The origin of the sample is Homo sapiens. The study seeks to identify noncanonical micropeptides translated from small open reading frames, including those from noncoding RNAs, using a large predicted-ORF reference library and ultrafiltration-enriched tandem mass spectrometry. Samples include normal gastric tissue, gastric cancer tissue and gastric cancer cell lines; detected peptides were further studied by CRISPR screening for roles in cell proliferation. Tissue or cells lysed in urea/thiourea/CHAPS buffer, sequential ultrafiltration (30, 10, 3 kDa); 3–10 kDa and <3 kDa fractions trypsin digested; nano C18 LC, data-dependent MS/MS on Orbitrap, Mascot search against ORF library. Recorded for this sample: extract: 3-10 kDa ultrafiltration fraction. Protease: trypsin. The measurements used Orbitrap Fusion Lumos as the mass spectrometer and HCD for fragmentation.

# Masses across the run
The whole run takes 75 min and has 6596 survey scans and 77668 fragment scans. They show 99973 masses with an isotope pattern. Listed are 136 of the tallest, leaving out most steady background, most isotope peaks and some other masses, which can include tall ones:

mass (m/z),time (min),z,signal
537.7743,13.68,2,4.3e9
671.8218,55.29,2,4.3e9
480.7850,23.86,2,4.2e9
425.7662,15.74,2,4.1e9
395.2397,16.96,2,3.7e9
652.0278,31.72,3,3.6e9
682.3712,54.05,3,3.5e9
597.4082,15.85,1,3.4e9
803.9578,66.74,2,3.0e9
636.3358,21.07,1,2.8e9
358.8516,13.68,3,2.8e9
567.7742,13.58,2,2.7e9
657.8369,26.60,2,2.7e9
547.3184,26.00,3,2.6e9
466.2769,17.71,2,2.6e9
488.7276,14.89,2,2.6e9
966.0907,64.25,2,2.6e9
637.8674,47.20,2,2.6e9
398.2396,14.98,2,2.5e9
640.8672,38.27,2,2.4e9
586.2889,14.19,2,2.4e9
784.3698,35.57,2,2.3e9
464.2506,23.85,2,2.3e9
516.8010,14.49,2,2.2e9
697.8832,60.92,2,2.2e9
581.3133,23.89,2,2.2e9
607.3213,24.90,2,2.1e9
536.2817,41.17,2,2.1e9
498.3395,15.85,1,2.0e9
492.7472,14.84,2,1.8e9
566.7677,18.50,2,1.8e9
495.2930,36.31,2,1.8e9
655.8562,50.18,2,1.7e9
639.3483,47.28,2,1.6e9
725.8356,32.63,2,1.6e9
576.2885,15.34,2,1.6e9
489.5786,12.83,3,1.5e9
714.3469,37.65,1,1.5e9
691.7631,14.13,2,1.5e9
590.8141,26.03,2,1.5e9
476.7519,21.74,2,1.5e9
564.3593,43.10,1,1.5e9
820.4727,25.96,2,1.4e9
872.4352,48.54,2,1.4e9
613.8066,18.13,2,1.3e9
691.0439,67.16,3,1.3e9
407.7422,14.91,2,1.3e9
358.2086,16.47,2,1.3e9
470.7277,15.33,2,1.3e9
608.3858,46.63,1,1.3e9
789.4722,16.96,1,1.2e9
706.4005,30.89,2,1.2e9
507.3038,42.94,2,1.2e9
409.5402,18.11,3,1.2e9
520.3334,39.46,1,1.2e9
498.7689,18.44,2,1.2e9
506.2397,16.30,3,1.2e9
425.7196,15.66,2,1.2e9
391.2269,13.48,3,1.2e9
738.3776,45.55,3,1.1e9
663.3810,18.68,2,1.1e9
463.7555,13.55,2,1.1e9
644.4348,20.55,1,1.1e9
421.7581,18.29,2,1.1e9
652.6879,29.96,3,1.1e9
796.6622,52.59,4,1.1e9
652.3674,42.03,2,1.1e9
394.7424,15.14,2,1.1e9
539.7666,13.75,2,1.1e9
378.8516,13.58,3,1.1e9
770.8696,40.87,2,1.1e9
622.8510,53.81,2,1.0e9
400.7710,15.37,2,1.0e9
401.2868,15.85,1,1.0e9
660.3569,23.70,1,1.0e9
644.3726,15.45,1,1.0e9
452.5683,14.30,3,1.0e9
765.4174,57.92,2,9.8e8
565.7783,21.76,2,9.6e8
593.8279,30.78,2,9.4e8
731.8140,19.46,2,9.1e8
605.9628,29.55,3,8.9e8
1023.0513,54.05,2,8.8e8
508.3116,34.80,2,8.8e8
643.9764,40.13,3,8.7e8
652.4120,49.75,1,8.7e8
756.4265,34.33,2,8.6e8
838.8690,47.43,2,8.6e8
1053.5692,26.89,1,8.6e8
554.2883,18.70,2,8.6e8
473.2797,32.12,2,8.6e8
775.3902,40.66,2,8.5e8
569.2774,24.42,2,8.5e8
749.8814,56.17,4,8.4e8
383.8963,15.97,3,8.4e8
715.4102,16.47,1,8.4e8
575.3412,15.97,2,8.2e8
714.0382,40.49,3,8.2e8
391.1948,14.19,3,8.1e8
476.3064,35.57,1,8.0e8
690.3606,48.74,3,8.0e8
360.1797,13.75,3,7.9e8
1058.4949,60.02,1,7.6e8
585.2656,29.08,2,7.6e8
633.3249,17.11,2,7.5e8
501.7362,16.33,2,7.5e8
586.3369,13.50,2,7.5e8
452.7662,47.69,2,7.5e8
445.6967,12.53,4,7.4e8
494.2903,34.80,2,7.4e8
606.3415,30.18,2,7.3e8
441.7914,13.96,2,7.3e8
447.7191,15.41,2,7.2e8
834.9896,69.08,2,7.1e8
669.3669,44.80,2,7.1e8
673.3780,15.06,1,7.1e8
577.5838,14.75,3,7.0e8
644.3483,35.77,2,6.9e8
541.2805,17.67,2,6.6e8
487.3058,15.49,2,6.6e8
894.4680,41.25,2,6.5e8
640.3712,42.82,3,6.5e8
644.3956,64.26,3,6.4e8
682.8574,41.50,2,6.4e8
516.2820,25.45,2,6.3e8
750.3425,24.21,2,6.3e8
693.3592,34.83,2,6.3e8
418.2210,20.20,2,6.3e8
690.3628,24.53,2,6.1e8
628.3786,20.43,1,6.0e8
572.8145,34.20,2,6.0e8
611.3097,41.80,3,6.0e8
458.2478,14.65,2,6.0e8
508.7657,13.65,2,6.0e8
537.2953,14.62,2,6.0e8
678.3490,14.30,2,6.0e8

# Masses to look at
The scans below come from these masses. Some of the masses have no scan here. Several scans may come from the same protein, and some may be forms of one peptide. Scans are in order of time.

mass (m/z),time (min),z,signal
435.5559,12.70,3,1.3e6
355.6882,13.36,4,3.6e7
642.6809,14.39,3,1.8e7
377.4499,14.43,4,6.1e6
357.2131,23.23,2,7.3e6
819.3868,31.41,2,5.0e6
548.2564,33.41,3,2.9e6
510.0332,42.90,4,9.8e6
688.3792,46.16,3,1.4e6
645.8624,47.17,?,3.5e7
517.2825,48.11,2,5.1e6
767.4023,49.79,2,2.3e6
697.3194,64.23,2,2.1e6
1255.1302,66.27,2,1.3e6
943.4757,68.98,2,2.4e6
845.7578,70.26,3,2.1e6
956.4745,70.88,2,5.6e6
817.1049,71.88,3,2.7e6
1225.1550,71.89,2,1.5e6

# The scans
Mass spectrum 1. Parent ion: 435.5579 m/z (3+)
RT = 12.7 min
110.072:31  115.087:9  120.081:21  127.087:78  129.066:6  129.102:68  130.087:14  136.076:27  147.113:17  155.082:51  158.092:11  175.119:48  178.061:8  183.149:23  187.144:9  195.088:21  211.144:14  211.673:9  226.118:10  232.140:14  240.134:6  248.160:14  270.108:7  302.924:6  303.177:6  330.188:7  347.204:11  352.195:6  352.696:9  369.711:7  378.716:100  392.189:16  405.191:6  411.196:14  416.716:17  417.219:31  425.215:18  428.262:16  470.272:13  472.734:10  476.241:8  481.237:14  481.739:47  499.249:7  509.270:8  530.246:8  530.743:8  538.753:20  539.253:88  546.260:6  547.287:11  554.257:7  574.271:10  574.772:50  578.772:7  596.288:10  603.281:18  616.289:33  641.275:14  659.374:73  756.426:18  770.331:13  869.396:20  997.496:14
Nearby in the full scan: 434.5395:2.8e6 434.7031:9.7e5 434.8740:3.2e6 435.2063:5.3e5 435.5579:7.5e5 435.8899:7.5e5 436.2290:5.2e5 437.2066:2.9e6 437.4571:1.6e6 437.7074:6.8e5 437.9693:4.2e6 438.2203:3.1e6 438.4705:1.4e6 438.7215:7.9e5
Marked peaks:
- y1 +R, 175.119
- y3 +SY, 425.215
- y4 +E, 554.257
- y6 +ES, 770.331
- y7 +V, 869.396
- y8 +K, 997.496
- y8++, 499.249
- y10++ +GH, 596.288
- y1-NH3, 158.092
- imm. H, 110.072
- imm. Y, 136.076
Candidate: IGHKVESESYR
Probability correct: 99%
Not ruled out: n/a

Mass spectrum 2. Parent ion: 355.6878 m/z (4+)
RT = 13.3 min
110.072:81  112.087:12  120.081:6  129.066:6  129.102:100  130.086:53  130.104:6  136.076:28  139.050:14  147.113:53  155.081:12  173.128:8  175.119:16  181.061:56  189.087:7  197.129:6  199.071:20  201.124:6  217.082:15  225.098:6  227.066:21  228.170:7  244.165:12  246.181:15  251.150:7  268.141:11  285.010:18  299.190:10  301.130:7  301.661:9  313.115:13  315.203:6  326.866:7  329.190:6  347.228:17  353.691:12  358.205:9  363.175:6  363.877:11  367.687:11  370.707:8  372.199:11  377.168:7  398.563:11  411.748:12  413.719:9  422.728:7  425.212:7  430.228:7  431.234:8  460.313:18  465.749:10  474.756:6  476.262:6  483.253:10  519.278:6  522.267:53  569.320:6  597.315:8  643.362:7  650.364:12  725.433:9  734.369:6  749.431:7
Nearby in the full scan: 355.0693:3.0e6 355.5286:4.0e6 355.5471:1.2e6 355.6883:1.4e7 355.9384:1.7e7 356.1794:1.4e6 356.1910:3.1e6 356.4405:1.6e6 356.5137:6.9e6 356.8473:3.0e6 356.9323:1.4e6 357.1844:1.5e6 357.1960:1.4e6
Marked peaks:
- y1 +K, 147.113
- y2 +V, 246.181
- y3 +T, 347.228
- y4 +L, 460.313
- y5++ +H, 299.190
- y7 +GA, 725.433
- y8++ +P, 411.748
- y9+++ +R, 326.866
- b12+++, 425.212
- y1-H2O, 129.102
- y1-NH3, 130.086
- y2-H2O, 228.170
- b2-H2O, 227.066
- a2, 217.082
- internal DS[-18.0106]Q, 313.115
- internal PGAH, 363.175
- internal PGAHL, 476.262
- imm. H, 110.072
- imm. R-NH3, 112.087
- y1-H2O M+1, 130.104
Candidate: EDS[-18.0106]QRPGAHLTVK
Probability correct: 35%
Not ruled out: ED[-18.0106]SQRPGAHLTVK (30%); E[-18.0106]DSQRPGAHLTVK (20%)
Same sequence; the site is what is uncertain.

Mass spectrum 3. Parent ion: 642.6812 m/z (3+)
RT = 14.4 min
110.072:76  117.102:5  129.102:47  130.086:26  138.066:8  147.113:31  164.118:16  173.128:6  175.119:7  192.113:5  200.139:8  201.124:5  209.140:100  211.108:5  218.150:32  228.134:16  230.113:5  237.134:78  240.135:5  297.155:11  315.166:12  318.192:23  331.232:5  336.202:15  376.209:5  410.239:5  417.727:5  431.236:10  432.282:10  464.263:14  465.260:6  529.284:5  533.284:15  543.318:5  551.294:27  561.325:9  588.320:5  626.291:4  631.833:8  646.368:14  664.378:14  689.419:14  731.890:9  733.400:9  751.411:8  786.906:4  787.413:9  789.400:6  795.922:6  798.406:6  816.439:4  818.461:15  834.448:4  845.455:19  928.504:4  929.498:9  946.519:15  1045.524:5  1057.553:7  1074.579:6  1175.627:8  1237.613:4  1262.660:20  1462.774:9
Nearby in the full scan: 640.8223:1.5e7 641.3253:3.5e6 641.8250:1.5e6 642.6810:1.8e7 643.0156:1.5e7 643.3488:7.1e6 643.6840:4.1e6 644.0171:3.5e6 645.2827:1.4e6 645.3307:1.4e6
Marked peaks:
- y1 +K, 147.113
- y2 +A, 218.150
- y3 +I, 331.232
- y4 +T, 432.282
- y5 +E, 561.325
- y6 +K, 689.419
- y7 +E, 818.461
- y8 +Q, 946.519
- y9 +Q, 1074.579
- y10 +T, 1175.627
- y10++, 588.320
- y11 +S, 1262.660
- y11++, 631.833
- y13 +SI, 1462.774
- y13++, 731.890
- y14++ +Q, 795.922
- y15++ +V, 845.455
- b2 +HV, 237.134
- b3 +V, 336.202
- b4 +Q, 464.263
- b5 +S, 551.294
- b6 +I, 664.378
- b7 +S, 751.411
- b7++, 376.209
- b11, 1237.613
- b14++ +KET, 798.406
- y1-H2O, 129.102
- y1-NH3, 130.086
- y2-H2O, 200.139
- y2-NH3, 201.124
- y5-H2O, 543.318
- y8-H2O, 928.504
- y8-NH3, 929.498
- y9-NH3, 1057.553
- y9-NH3++, 529.284
- y14-NH3++, 787.413
- b3-H2O, 318.192
- b5-H2O, 533.284
- b6-H2O, 646.368
- b7-H2O, 733.400
- b8-H2O, 834.448
- b8-H2O++, 417.727
- b14-H2O++, 789.400
- a2, 209.140
- internal VQ, 228.134
- internal TQ, 230.113
- internal VQS-H2O, 297.155
- internal VQS, 315.166
- imm. H, 110.072
Candidate: HVVQSISTQQEKETIAK
Probability correct: 99%
Not ruled out: n/a

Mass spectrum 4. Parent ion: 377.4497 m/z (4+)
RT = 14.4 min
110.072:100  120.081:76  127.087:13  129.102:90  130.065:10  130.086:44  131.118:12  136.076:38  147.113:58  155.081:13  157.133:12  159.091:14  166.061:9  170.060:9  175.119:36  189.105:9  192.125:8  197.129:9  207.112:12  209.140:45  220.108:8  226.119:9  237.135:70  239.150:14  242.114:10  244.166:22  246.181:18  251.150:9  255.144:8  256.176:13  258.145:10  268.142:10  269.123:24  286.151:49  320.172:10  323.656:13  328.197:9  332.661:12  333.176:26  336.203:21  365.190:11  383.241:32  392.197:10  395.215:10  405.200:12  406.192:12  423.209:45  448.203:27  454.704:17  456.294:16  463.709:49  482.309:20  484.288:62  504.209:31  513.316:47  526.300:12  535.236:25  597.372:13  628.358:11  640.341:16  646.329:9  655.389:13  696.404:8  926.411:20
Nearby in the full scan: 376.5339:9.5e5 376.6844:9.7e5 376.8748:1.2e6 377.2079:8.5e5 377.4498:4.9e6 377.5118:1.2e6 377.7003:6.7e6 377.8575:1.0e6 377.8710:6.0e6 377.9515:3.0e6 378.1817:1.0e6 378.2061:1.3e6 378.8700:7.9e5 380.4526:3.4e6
Marked peaks:
- y1 +K, 147.113
- y2 +V, 246.181
- y3 +H, 383.241
- y3++, 192.125
- y4 +V, 482.309
- y6 +DV, 696.404
- b2 +ER, 286.151
- b3 +H, 423.209
- b6++ +PGS, 332.661
- b7++ +F, 406.192
- b8 +D, 926.411
- b8++, 463.709
- y1-H2O, 129.102
- y1-NH3, 130.086
- b2-H2O, 268.142
- b2-NH3, 269.123
- b3-H2O, 405.200
- b6-H2O++, 323.656
- b8-H2O++, 454.704
- a3, 395.215
- internal PG-CO, 127.087
- internal PG, 155.081
- internal VH-CO, 209.140
- internal VH, 237.135
- internal PGS, 242.114
- internal VVH, 336.203
- internal PGSFD, 504.209
- imm. H, 110.072
- imm. F, 120.081
Candidate: ERHPGSFDVVHVK
Probability correct: 99%
Not ruled out: n/a

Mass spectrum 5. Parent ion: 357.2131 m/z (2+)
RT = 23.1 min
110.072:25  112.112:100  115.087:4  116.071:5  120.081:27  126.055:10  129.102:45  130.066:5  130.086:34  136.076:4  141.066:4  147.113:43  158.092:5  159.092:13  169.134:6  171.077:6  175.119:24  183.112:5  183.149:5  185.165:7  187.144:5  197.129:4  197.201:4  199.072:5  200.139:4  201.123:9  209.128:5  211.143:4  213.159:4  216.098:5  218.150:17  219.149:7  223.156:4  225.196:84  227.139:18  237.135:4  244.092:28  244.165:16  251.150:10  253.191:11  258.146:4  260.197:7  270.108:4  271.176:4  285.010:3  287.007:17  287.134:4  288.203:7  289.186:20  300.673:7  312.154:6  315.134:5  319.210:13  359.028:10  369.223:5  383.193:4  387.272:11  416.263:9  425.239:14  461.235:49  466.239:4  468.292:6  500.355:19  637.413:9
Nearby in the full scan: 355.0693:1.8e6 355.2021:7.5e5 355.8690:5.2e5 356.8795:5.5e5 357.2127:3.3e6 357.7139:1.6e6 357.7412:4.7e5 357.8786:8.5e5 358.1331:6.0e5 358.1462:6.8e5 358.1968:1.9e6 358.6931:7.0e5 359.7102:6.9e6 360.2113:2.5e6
Marked peaks:
- y1 +K, 147.113
- y2 +A, 218.150
- y6++, 300.673
- b2 +IV, 213.159
- y1-H2O, 129.102
- y1-NH3, 130.086
- y2-H2O, 200.139
- y2-NH3, 201.123
- y3-NH3, 258.146
- a2, 185.165
Candidate: IVPEGAK
Probability correct: 90%
Not ruled out: n/a

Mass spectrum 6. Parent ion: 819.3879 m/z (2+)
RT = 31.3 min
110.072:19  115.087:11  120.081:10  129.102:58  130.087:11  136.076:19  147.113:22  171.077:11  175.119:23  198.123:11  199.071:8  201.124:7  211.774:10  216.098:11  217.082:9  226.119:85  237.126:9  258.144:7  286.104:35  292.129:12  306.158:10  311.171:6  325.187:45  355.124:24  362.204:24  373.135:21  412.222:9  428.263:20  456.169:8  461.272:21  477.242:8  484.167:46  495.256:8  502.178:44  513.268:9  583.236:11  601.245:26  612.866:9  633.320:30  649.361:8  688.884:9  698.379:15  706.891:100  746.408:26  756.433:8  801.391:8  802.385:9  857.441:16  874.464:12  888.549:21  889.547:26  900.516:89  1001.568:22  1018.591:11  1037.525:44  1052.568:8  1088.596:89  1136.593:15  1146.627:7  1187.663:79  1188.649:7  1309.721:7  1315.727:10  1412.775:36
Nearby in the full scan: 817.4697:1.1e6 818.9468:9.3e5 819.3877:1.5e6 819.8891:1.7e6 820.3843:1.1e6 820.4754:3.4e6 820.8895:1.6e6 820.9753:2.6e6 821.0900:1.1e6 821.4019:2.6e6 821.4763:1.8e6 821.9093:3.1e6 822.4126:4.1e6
Marked peaks:
- y1 +K, 147.113
- y3 +SQ, 362.204
- y4 +V, 461.272
- y6 +GD, 633.320
- y7 +L, 746.408
- y8 +Q, 874.464
- y9 +Y, 1037.525
- y10 +V, 1136.593
- b2 +[+26.0157]-SG, 171.077
- b3 +D, 286.104
- b4 +S, 373.135
- b5 +E, 502.178
- b6 +V, 601.245
- y1-H2O, 129.102
- y1-NH3, 130.087
- y2-NH3, 258.144
- y8-NH3, 857.441
- b4-H2O, 355.124
- b5-H2O, 484.167
- b6-H2O, 583.236
- imm. Y, 136.076
Candidate: [+26.0157]-SGDSEVYQLGDVSQK
Probability correct: 90%
Not ruled out: n/a

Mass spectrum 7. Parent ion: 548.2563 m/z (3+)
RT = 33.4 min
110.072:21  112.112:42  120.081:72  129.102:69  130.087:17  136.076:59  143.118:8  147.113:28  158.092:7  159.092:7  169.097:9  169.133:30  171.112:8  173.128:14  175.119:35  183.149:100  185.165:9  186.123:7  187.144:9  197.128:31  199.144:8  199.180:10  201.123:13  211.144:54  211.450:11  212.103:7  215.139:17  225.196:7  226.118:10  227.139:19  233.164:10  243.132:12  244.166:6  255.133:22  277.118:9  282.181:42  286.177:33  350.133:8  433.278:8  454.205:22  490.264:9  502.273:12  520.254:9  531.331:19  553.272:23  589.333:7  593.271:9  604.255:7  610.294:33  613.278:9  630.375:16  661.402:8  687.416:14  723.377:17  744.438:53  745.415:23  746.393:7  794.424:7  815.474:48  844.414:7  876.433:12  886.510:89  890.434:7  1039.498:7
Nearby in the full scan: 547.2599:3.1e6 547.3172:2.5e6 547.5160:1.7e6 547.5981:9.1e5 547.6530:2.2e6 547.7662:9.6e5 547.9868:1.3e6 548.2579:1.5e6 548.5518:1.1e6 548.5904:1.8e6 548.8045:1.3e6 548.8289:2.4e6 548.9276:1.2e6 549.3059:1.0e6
Marked peaks:
- y1 +R, 175.119
- y4 +NNV, 502.273
- y5 +K, 630.375
- y7 +MD, 876.433
- y8 +Y, 1039.498
- y8++, 520.254
- y10++ +GE, 613.278
- b2 +[+26.0157]-ID, 255.133
- b5 +YGE, 604.255
- y1-NH3, 158.092
- a1, 112.112
- a2, 227.139
- imm. Y, 136.076
Candidate: [+26.0157]-IDYGEYMDKNNVR
Probability correct: 70%
Not ruled out: n/a

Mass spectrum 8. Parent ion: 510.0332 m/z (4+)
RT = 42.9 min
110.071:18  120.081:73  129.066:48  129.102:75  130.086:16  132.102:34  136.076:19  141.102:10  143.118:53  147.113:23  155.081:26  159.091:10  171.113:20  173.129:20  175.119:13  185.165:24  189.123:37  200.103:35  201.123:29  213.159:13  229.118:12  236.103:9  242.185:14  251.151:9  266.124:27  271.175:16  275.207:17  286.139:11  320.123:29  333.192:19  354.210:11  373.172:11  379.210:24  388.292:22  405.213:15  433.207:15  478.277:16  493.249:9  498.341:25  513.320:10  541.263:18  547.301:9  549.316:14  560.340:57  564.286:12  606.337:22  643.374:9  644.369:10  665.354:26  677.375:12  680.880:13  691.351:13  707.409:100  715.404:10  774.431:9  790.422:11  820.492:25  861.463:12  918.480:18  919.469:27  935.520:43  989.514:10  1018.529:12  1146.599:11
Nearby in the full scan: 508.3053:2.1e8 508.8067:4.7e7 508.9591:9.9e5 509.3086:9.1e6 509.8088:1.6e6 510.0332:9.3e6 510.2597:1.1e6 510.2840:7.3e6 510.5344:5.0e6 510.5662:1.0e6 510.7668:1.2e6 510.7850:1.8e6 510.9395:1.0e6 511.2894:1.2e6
Marked peaks:
- y1 +K, 147.113
- y2 +K, 275.207
- y3 +L, 388.292
- y5 +GD, 560.340
- y6 +F, 707.409
- y6++, 354.210
- y7 +I, 820.492
- y8 +D, 935.520
- y13++, 680.880
- b2 +AG, 129.066
- b3 +A, 200.103
- b7, 564.286
- b8 +L, 677.375
- b9 +P, 774.431
- b12 +ASG, 989.514
- y1-H2O, 129.102
- y1-NH3, 130.086
- y17-NH3++, 861.463
- internal AV-CO, 143.118
- internal AV, 171.113
- internal LD-CO, 201.123
- internal LD, 229.118
- internal LK, 242.185
- internal HL, 251.151
- internal GAH, 266.124
- internal GLD, 286.139
- internal FGD, 320.123
- internal SGLD, 373.172
- internal GAHL, 379.210
- internal DIFG, 433.207
- internal PASGLD, 541.263
- imm. H, 110.071
- imm. F, 120.081
Candidate: AGAVGAHLPASGLDIFGDLKK
Probability correct: 99%
Not ruled out: n/a

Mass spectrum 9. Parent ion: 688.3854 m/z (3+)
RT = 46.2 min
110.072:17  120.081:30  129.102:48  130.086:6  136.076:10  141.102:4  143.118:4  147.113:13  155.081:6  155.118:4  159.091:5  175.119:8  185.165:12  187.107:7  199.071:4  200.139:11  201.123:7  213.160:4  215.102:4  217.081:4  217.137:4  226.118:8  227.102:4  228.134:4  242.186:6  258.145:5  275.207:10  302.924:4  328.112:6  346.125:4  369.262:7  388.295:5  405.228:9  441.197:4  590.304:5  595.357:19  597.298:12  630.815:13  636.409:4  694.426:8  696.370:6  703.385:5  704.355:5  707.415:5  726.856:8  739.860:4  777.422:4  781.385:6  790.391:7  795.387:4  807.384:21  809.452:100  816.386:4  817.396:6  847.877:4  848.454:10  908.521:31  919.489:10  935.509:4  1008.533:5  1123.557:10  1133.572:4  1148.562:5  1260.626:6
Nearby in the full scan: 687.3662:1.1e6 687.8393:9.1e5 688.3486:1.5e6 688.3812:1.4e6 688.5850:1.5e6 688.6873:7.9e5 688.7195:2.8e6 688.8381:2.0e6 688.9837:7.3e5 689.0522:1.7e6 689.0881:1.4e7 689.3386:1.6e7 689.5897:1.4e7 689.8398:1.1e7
Marked peaks:
- y1 +K, 147.113
- y2 +K, 275.207
- y3 +L, 388.295
- y6 +FGD, 707.415
- b2 +[+26.0157]-AG, 155.081
- b3 +A, 226.118
- b7, 590.304
- b8 +L, 703.385
- y1-H2O, 129.102
- y1-NH3, 130.086
- imm. H, 110.072
- imm. F, 120.081
Candidate: [+26.0157]-AGAVGAHLPASGLDIFGDLKK
Probability correct: 35%
Not ruled out: n/a

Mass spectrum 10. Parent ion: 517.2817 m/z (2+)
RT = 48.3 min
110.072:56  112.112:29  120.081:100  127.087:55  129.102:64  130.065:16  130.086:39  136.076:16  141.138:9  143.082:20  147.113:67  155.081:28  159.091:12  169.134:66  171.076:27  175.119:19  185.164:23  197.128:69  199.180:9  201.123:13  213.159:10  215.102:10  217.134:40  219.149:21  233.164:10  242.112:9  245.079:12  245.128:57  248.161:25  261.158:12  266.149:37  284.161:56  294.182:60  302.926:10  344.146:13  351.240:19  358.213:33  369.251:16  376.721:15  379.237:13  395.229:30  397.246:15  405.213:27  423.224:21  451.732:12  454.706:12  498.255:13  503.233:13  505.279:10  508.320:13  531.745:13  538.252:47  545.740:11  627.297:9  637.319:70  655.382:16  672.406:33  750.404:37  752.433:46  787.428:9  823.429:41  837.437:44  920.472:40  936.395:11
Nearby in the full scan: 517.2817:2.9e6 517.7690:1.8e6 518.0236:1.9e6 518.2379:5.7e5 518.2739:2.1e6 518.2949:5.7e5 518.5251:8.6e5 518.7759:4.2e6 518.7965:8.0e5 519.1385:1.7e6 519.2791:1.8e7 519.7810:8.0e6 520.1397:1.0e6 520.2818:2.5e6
Marked peaks:
- y1 +K, 147.113
- y2 +F, 294.182
- y3 +E, 423.224
- y4 +D, 538.252
- y5 +V, 637.319
- y6 +L, 750.404
- y7 +S, 837.437
- b2 +[+26.0157]-LG, 197.128
- b3 +S, 284.161
- b4 +L, 397.246
- y1-H2O, 129.102
- y1-NH3, 130.086
- y3-H2O, 405.213
- b3-H2O, 266.149
- b4-H2O, 379.237
- a1, 112.112
- a2, 169.134
- a4, 369.251
- internal LV-CO, 185.164
- internal SL, 201.123
- internal LV, 213.159
- internal VD, 215.102
- internal DE, 245.079
- internal VDE, 344.146
- imm. F, 120.081
Candidate: [+26.0157]-LGSLVDEFK
Probability correct: 65%
Not ruled out: n/a

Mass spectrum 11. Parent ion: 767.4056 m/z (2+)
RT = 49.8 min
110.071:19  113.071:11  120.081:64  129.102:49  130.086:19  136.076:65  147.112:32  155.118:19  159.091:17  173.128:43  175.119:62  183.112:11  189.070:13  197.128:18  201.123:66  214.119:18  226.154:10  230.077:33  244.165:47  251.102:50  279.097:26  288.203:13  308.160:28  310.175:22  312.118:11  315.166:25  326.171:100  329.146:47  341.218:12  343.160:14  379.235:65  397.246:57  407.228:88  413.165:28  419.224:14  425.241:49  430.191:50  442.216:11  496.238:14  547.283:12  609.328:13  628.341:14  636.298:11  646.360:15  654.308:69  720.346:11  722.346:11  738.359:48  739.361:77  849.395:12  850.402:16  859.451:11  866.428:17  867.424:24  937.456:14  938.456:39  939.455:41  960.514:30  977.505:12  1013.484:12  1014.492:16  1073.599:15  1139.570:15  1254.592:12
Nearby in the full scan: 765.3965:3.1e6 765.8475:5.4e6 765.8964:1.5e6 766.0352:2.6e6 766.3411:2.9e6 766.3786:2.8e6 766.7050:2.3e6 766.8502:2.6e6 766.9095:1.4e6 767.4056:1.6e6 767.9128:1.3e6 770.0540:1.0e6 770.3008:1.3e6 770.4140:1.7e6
Marked peaks:
- y1 +K, 147.112
- y4 +NTG, 419.224
- y5 +Q, 547.283
- y6 +V, 646.360
- y8 +NV, 859.451
- y9 +T, 960.514
- y10 +I, 1073.599
- b2 +GM, 189.070
- y1-H2O, 129.102
- y1-NH3, 130.086
- y6-H2O, 628.341
- b5-H2O, 442.216
Candidate: GMLSAITNVVQNTGK picked at isotope +1
Probability correct: 85%
Not ruled out: n/a

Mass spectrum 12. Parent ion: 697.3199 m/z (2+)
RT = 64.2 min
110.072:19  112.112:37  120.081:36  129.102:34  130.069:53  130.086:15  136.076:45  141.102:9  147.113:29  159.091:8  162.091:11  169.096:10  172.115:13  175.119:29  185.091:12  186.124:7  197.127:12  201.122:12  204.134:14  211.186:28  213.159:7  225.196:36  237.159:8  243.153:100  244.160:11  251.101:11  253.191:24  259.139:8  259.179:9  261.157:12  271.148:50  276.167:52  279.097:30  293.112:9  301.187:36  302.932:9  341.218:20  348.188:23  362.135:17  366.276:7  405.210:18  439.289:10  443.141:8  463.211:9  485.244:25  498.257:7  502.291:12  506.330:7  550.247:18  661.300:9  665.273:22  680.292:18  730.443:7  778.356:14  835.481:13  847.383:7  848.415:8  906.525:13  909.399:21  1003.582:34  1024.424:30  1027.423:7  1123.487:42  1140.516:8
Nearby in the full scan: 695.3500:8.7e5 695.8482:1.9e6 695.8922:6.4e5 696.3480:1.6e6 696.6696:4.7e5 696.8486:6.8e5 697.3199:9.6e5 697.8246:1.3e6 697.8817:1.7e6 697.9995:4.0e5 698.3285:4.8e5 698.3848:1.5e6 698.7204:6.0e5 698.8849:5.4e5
Marked peaks:
- y1 +K, 147.113
- y2 +G, 204.134
- y4 +GS, 348.188
- y5 +D, 463.211
- y6 +S, 550.247
- y7 +D, 665.273
- y8 +L, 778.356
- y9 +M, 909.399
- y10 +D, 1024.424
- y11 +V, 1123.487
- b2 +[+26.0157]-IM, 271.148
- b4 +VD, 485.244
- y1-H2O, 129.102
- y1-NH3, 130.086
- y2-H2O, 186.124
- a1, 112.112
- a2, 243.153
Candidate: [+26.0157]-IMVDMLDSDGSGK
Probability correct: 75%
Not ruled out: n/a

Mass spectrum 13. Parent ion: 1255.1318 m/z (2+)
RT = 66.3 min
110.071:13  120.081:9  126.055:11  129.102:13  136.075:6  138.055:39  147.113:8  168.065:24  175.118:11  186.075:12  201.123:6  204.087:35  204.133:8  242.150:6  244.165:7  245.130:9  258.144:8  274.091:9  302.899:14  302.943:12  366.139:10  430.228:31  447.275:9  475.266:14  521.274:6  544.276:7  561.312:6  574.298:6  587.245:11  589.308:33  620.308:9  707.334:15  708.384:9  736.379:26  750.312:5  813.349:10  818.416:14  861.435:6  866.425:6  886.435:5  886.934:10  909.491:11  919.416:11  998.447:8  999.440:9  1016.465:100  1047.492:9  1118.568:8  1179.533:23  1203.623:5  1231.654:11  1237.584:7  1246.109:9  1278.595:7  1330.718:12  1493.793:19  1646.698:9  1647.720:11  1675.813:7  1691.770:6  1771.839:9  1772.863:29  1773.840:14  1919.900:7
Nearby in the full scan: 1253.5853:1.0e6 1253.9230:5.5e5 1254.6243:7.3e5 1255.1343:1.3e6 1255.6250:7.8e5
Marked peaks:
- y1 +K, 147.113
- y2 +G, 204.133
- y4 +PE, 430.228
- y5 +N, 544.276
- y6 +Y, 707.334
- y8 +PD, 919.416
- y9 +P, 1016.465
- y10 +Y, 1179.533
- y11 +V, 1278.595
- b3 +LGS, 258.144
- b8, 861.435
- b10 +KE, 1118.568
- b11 +L, 1231.654
- b12 +V, 1330.718
- b13 +Y, 1493.793
- y1-H2O, 129.102
- y9-H2O, 998.447
- y9-NH3, 999.440
- precursor-H2O++, 1246.109
- internal PPDYN, 587.245
- imm. F, 120.081
- imm. Y, 136.075
Candidate: LGSLVDEFKELVYPPDYNPEGK
Probability correct: 99%
Not ruled out: n/a

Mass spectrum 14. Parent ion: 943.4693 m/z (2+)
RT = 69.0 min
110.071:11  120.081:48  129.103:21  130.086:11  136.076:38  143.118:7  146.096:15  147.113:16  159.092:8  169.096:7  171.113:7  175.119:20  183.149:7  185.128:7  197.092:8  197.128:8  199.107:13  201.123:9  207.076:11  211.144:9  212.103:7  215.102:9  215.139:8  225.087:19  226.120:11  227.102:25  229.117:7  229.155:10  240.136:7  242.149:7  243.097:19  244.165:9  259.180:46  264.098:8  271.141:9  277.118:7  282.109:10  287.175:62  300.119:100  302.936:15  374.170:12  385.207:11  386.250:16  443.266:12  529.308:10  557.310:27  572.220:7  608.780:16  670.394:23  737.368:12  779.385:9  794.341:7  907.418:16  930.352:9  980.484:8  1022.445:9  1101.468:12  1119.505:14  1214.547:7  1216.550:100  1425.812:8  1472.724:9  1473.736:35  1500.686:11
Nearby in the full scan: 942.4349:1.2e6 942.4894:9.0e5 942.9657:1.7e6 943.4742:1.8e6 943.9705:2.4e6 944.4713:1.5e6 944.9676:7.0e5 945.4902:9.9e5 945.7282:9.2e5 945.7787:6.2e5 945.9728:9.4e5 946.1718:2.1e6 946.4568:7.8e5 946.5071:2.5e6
Marked peaks:
- y1 +R, 175.119
- y6, 794.341
- y7 +I, 907.418
- y8 +D, 1022.445
- y9 +P, 1119.505
- y10 +P, 1216.550
- y10++, 608.780
- y13 +GNL, 1500.686
- b2 +[+26.0157]-LF, 287.175
- b4 +VG, 443.266
- b5 +N, 557.310
- b6 +L, 670.394
- a2, 259.180
- internal LP-CO, 183.149
- internal IT-H2O, 197.128
- internal DI-CO, 201.123
- internal LP, 211.144
- internal IT, 215.139
- internal DI, 229.117
- internal VGN, 271.141
- imm. F, 120.081
Candidate: [+26.0157]-LFVGNLPPDITEEEMR
Probability correct: 90%
Not ruled out: n/a

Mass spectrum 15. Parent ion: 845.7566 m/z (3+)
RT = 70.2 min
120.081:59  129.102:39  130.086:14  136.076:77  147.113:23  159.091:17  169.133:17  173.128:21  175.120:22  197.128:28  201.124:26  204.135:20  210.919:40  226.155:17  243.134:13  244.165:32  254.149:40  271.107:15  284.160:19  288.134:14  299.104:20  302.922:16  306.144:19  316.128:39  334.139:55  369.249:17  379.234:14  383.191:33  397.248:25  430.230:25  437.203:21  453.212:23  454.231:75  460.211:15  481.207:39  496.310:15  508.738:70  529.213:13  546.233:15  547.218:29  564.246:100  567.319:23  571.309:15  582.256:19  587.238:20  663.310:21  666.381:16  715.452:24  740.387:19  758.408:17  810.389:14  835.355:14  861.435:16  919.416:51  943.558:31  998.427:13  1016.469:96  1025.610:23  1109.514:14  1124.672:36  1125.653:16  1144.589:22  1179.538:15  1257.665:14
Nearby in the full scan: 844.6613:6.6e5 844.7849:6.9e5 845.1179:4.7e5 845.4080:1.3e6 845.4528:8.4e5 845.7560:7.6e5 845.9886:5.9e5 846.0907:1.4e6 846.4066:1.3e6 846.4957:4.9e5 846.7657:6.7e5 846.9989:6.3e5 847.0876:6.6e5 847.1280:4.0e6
Relative to scan 13, the neutral mass is about 26.00 Da heavier. Recurring here: scan 13's y1, y2, y4, y8, y9 and y10. Shifted by that mass: scan 13's b10 to 1144.589, b11 to 1257.665.
Marked peaks:
- y1 +K, 147.113
- y2 +G, 204.135
- y4 +PE, 430.230
- y8, 919.416
- y8++, 460.211
- y9 +P, 1016.469
- y9++, 508.738
- y10 +Y, 1179.538
- b2 +[+26.0157]-LG, 197.128
- b3 +S, 284.160
- b4 +L, 397.248
- b5 +V, 496.310
- b7 +DE, 740.387
- b10 +FKE, 1144.589
- b11 +L, 1257.665
- y1-H2O, 129.102
- y1-NH3, 130.086
- b4-H2O, 379.234
- a2, 169.133
- a4, 369.249
- imm. F, 120.081
- imm. Y, 136.076
Candidate: [+26.0157]-LGSLVDEFKELVYPPDYNPEGK
Probability correct: 90%
Not ruled out: n/a

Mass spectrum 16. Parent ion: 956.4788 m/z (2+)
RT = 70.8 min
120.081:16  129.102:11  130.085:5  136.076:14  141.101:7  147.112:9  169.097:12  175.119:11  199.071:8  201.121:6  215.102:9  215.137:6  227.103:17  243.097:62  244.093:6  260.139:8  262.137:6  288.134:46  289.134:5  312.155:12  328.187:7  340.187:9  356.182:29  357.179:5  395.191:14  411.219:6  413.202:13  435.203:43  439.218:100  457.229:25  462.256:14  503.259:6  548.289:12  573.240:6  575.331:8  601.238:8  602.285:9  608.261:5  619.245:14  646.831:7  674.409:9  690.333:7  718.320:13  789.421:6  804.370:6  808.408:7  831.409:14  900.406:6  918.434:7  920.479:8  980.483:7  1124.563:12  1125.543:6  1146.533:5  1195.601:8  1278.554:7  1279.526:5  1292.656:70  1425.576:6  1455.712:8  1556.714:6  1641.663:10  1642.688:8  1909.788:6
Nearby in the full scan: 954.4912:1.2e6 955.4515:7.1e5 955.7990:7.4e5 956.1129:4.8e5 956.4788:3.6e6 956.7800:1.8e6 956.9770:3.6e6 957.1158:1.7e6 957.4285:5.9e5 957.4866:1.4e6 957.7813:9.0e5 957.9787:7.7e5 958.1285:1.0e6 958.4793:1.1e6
Marked peaks:
- y1 +K, 147.112
- y2 +D, 262.137
- y4 +SI, 462.256
- y5 +I, 575.331
- y6 +V, 674.409
- y8 +MD, 920.479
- y10 +GF, 1124.563
- y11 +A, 1195.601
- y12 +P, 1292.656
- y12++, 646.831
- y13 +Y, 1455.712
- b2 +[+26.0157]-TD, 243.097
- b3 +I, 356.182
- b4 +T, 457.229
- y1-H2O, 129.102
- y1-NH3, 130.085
- b4-H2O, 439.218
- b5-H2O, 602.285
- a2, 215.102
- a3, 328.187
- internal PA-CO, 141.101
- internal PA, 169.097
- internal IT, 215.137
- imm. F, 120.081
- imm. Y, 136.076
Candidate: [+26.0157]-TDITYPAGFMDVISIDK
Probability correct: 80%
Not ruled out: n/a

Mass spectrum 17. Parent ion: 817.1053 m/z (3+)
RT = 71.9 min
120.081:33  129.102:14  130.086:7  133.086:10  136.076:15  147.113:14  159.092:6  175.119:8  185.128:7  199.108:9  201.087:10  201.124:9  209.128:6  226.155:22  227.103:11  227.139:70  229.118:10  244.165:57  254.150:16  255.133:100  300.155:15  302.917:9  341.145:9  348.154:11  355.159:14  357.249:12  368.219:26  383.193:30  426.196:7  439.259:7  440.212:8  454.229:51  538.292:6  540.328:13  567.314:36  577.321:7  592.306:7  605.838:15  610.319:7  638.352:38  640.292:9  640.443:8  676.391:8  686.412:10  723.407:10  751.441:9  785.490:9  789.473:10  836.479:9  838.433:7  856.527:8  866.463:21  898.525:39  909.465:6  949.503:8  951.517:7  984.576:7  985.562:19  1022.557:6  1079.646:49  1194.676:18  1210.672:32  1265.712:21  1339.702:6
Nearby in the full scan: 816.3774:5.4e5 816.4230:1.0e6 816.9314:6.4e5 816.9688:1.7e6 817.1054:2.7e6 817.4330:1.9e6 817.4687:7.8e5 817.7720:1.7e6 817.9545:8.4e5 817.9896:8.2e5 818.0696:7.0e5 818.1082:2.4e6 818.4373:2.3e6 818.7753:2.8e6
Marked peaks:
- y1 +K, 147.113
- y2 +P, 244.165
- y3 +L, 357.249
- y6 +DLT, 686.412
- y9 +QAV, 984.576
- y11 +PE, 1210.672
- y11++, 605.838
- y12 +E, 1339.702
- b2 +[+26.0157]-NL, 254.150
- b3 +E, 383.193
- b4 +A, 454.229
- b5 +L, 567.314
- b6 +A, 638.352
- b7 +L, 751.441
- b8 +D, 866.463
- y1-H2O, 129.102
- y1-NH3, 130.086
- y2-NH3, 227.139
- a2, 226.155
- internal AL, 185.128
- internal EP-CO, 199.108
- internal EA, 201.087
- internal LD-CO, 201.124
- internal EP, 227.103
- internal LD, 229.118
- internal ALD, 300.155
- internal PEQ, 355.159
- internal PEQA, 426.196
- internal PEQAVD, 640.292
Candidate: [+26.0157]-NLEALALDLMEPEQAVDLTLPK
Probability correct: 90%
Not ruled out: n/a

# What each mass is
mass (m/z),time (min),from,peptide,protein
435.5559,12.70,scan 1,IGHKVESESYR,ENOPH1
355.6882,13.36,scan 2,EDS[-18.0106]QRPGAHLTVK (site uncertain),HNRNPA1 (or a close relative)
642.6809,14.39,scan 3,HVVQSISTQQEKETIAK,ATP5PB
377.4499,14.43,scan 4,ERHPGSFDVVHVK,RPS4X (or a close relative)
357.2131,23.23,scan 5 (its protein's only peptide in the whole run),IVPEGAK,IRF4 (rests on one peptide)
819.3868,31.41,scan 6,[+26.0157]-SGDSEVYQLGDVSQK,SSBP1
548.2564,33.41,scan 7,[+26.0157]-IDYGEYMDKNNVR (uncertain),"SSBP1, if the peptide is right"
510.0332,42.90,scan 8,AGAVGAHLPASGLDIFGDLKK,SEC11C
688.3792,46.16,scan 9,[+26.0157]-AGAVGAHLPASGLDIFGDLKK (only a guess),"SEC11C, if the peptide is right"
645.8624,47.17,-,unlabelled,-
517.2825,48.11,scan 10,[+26.0157]-LGSLVDEFK (uncertain),"XRCC6, if the peptide is right"
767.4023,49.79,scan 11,GMLSAITNVVQNTGK picked at isotope +1,FAM114A1
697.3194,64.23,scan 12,[+26.0157]-IMVDMLDSDGSGK (uncertain),"CAPN2, if the peptide is right"
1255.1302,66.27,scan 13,LGSLVDEFKELVYPPDYNPEGK,XRCC6
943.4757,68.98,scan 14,[+26.0157]-LFVGNLPPDITEEEMR,NONO
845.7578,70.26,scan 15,[+26.0157]-LGSLVDEFKELVYPPDYNPEGK,XRCC6
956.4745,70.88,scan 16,[+26.0157]-TDITYPAGFMDVISIDK (uncertain),"RPS4X, if the peptide is right"
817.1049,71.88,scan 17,[+26.0157]-NLEALALDLMEPEQAVDLTLPK,XRCC6
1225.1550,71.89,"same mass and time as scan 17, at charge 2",[+26.0157]-NLEALALDLMEPEQAVDLTLPK,XRCC6

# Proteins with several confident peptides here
- Scans 13, 15 and 17: 2 peptides of X-ray repair cross-complementing protein 6 (XRCC6, P12956). These scans cover residues 489-510 and 518-539 of its 609 residues. Scan 10 may belong here too.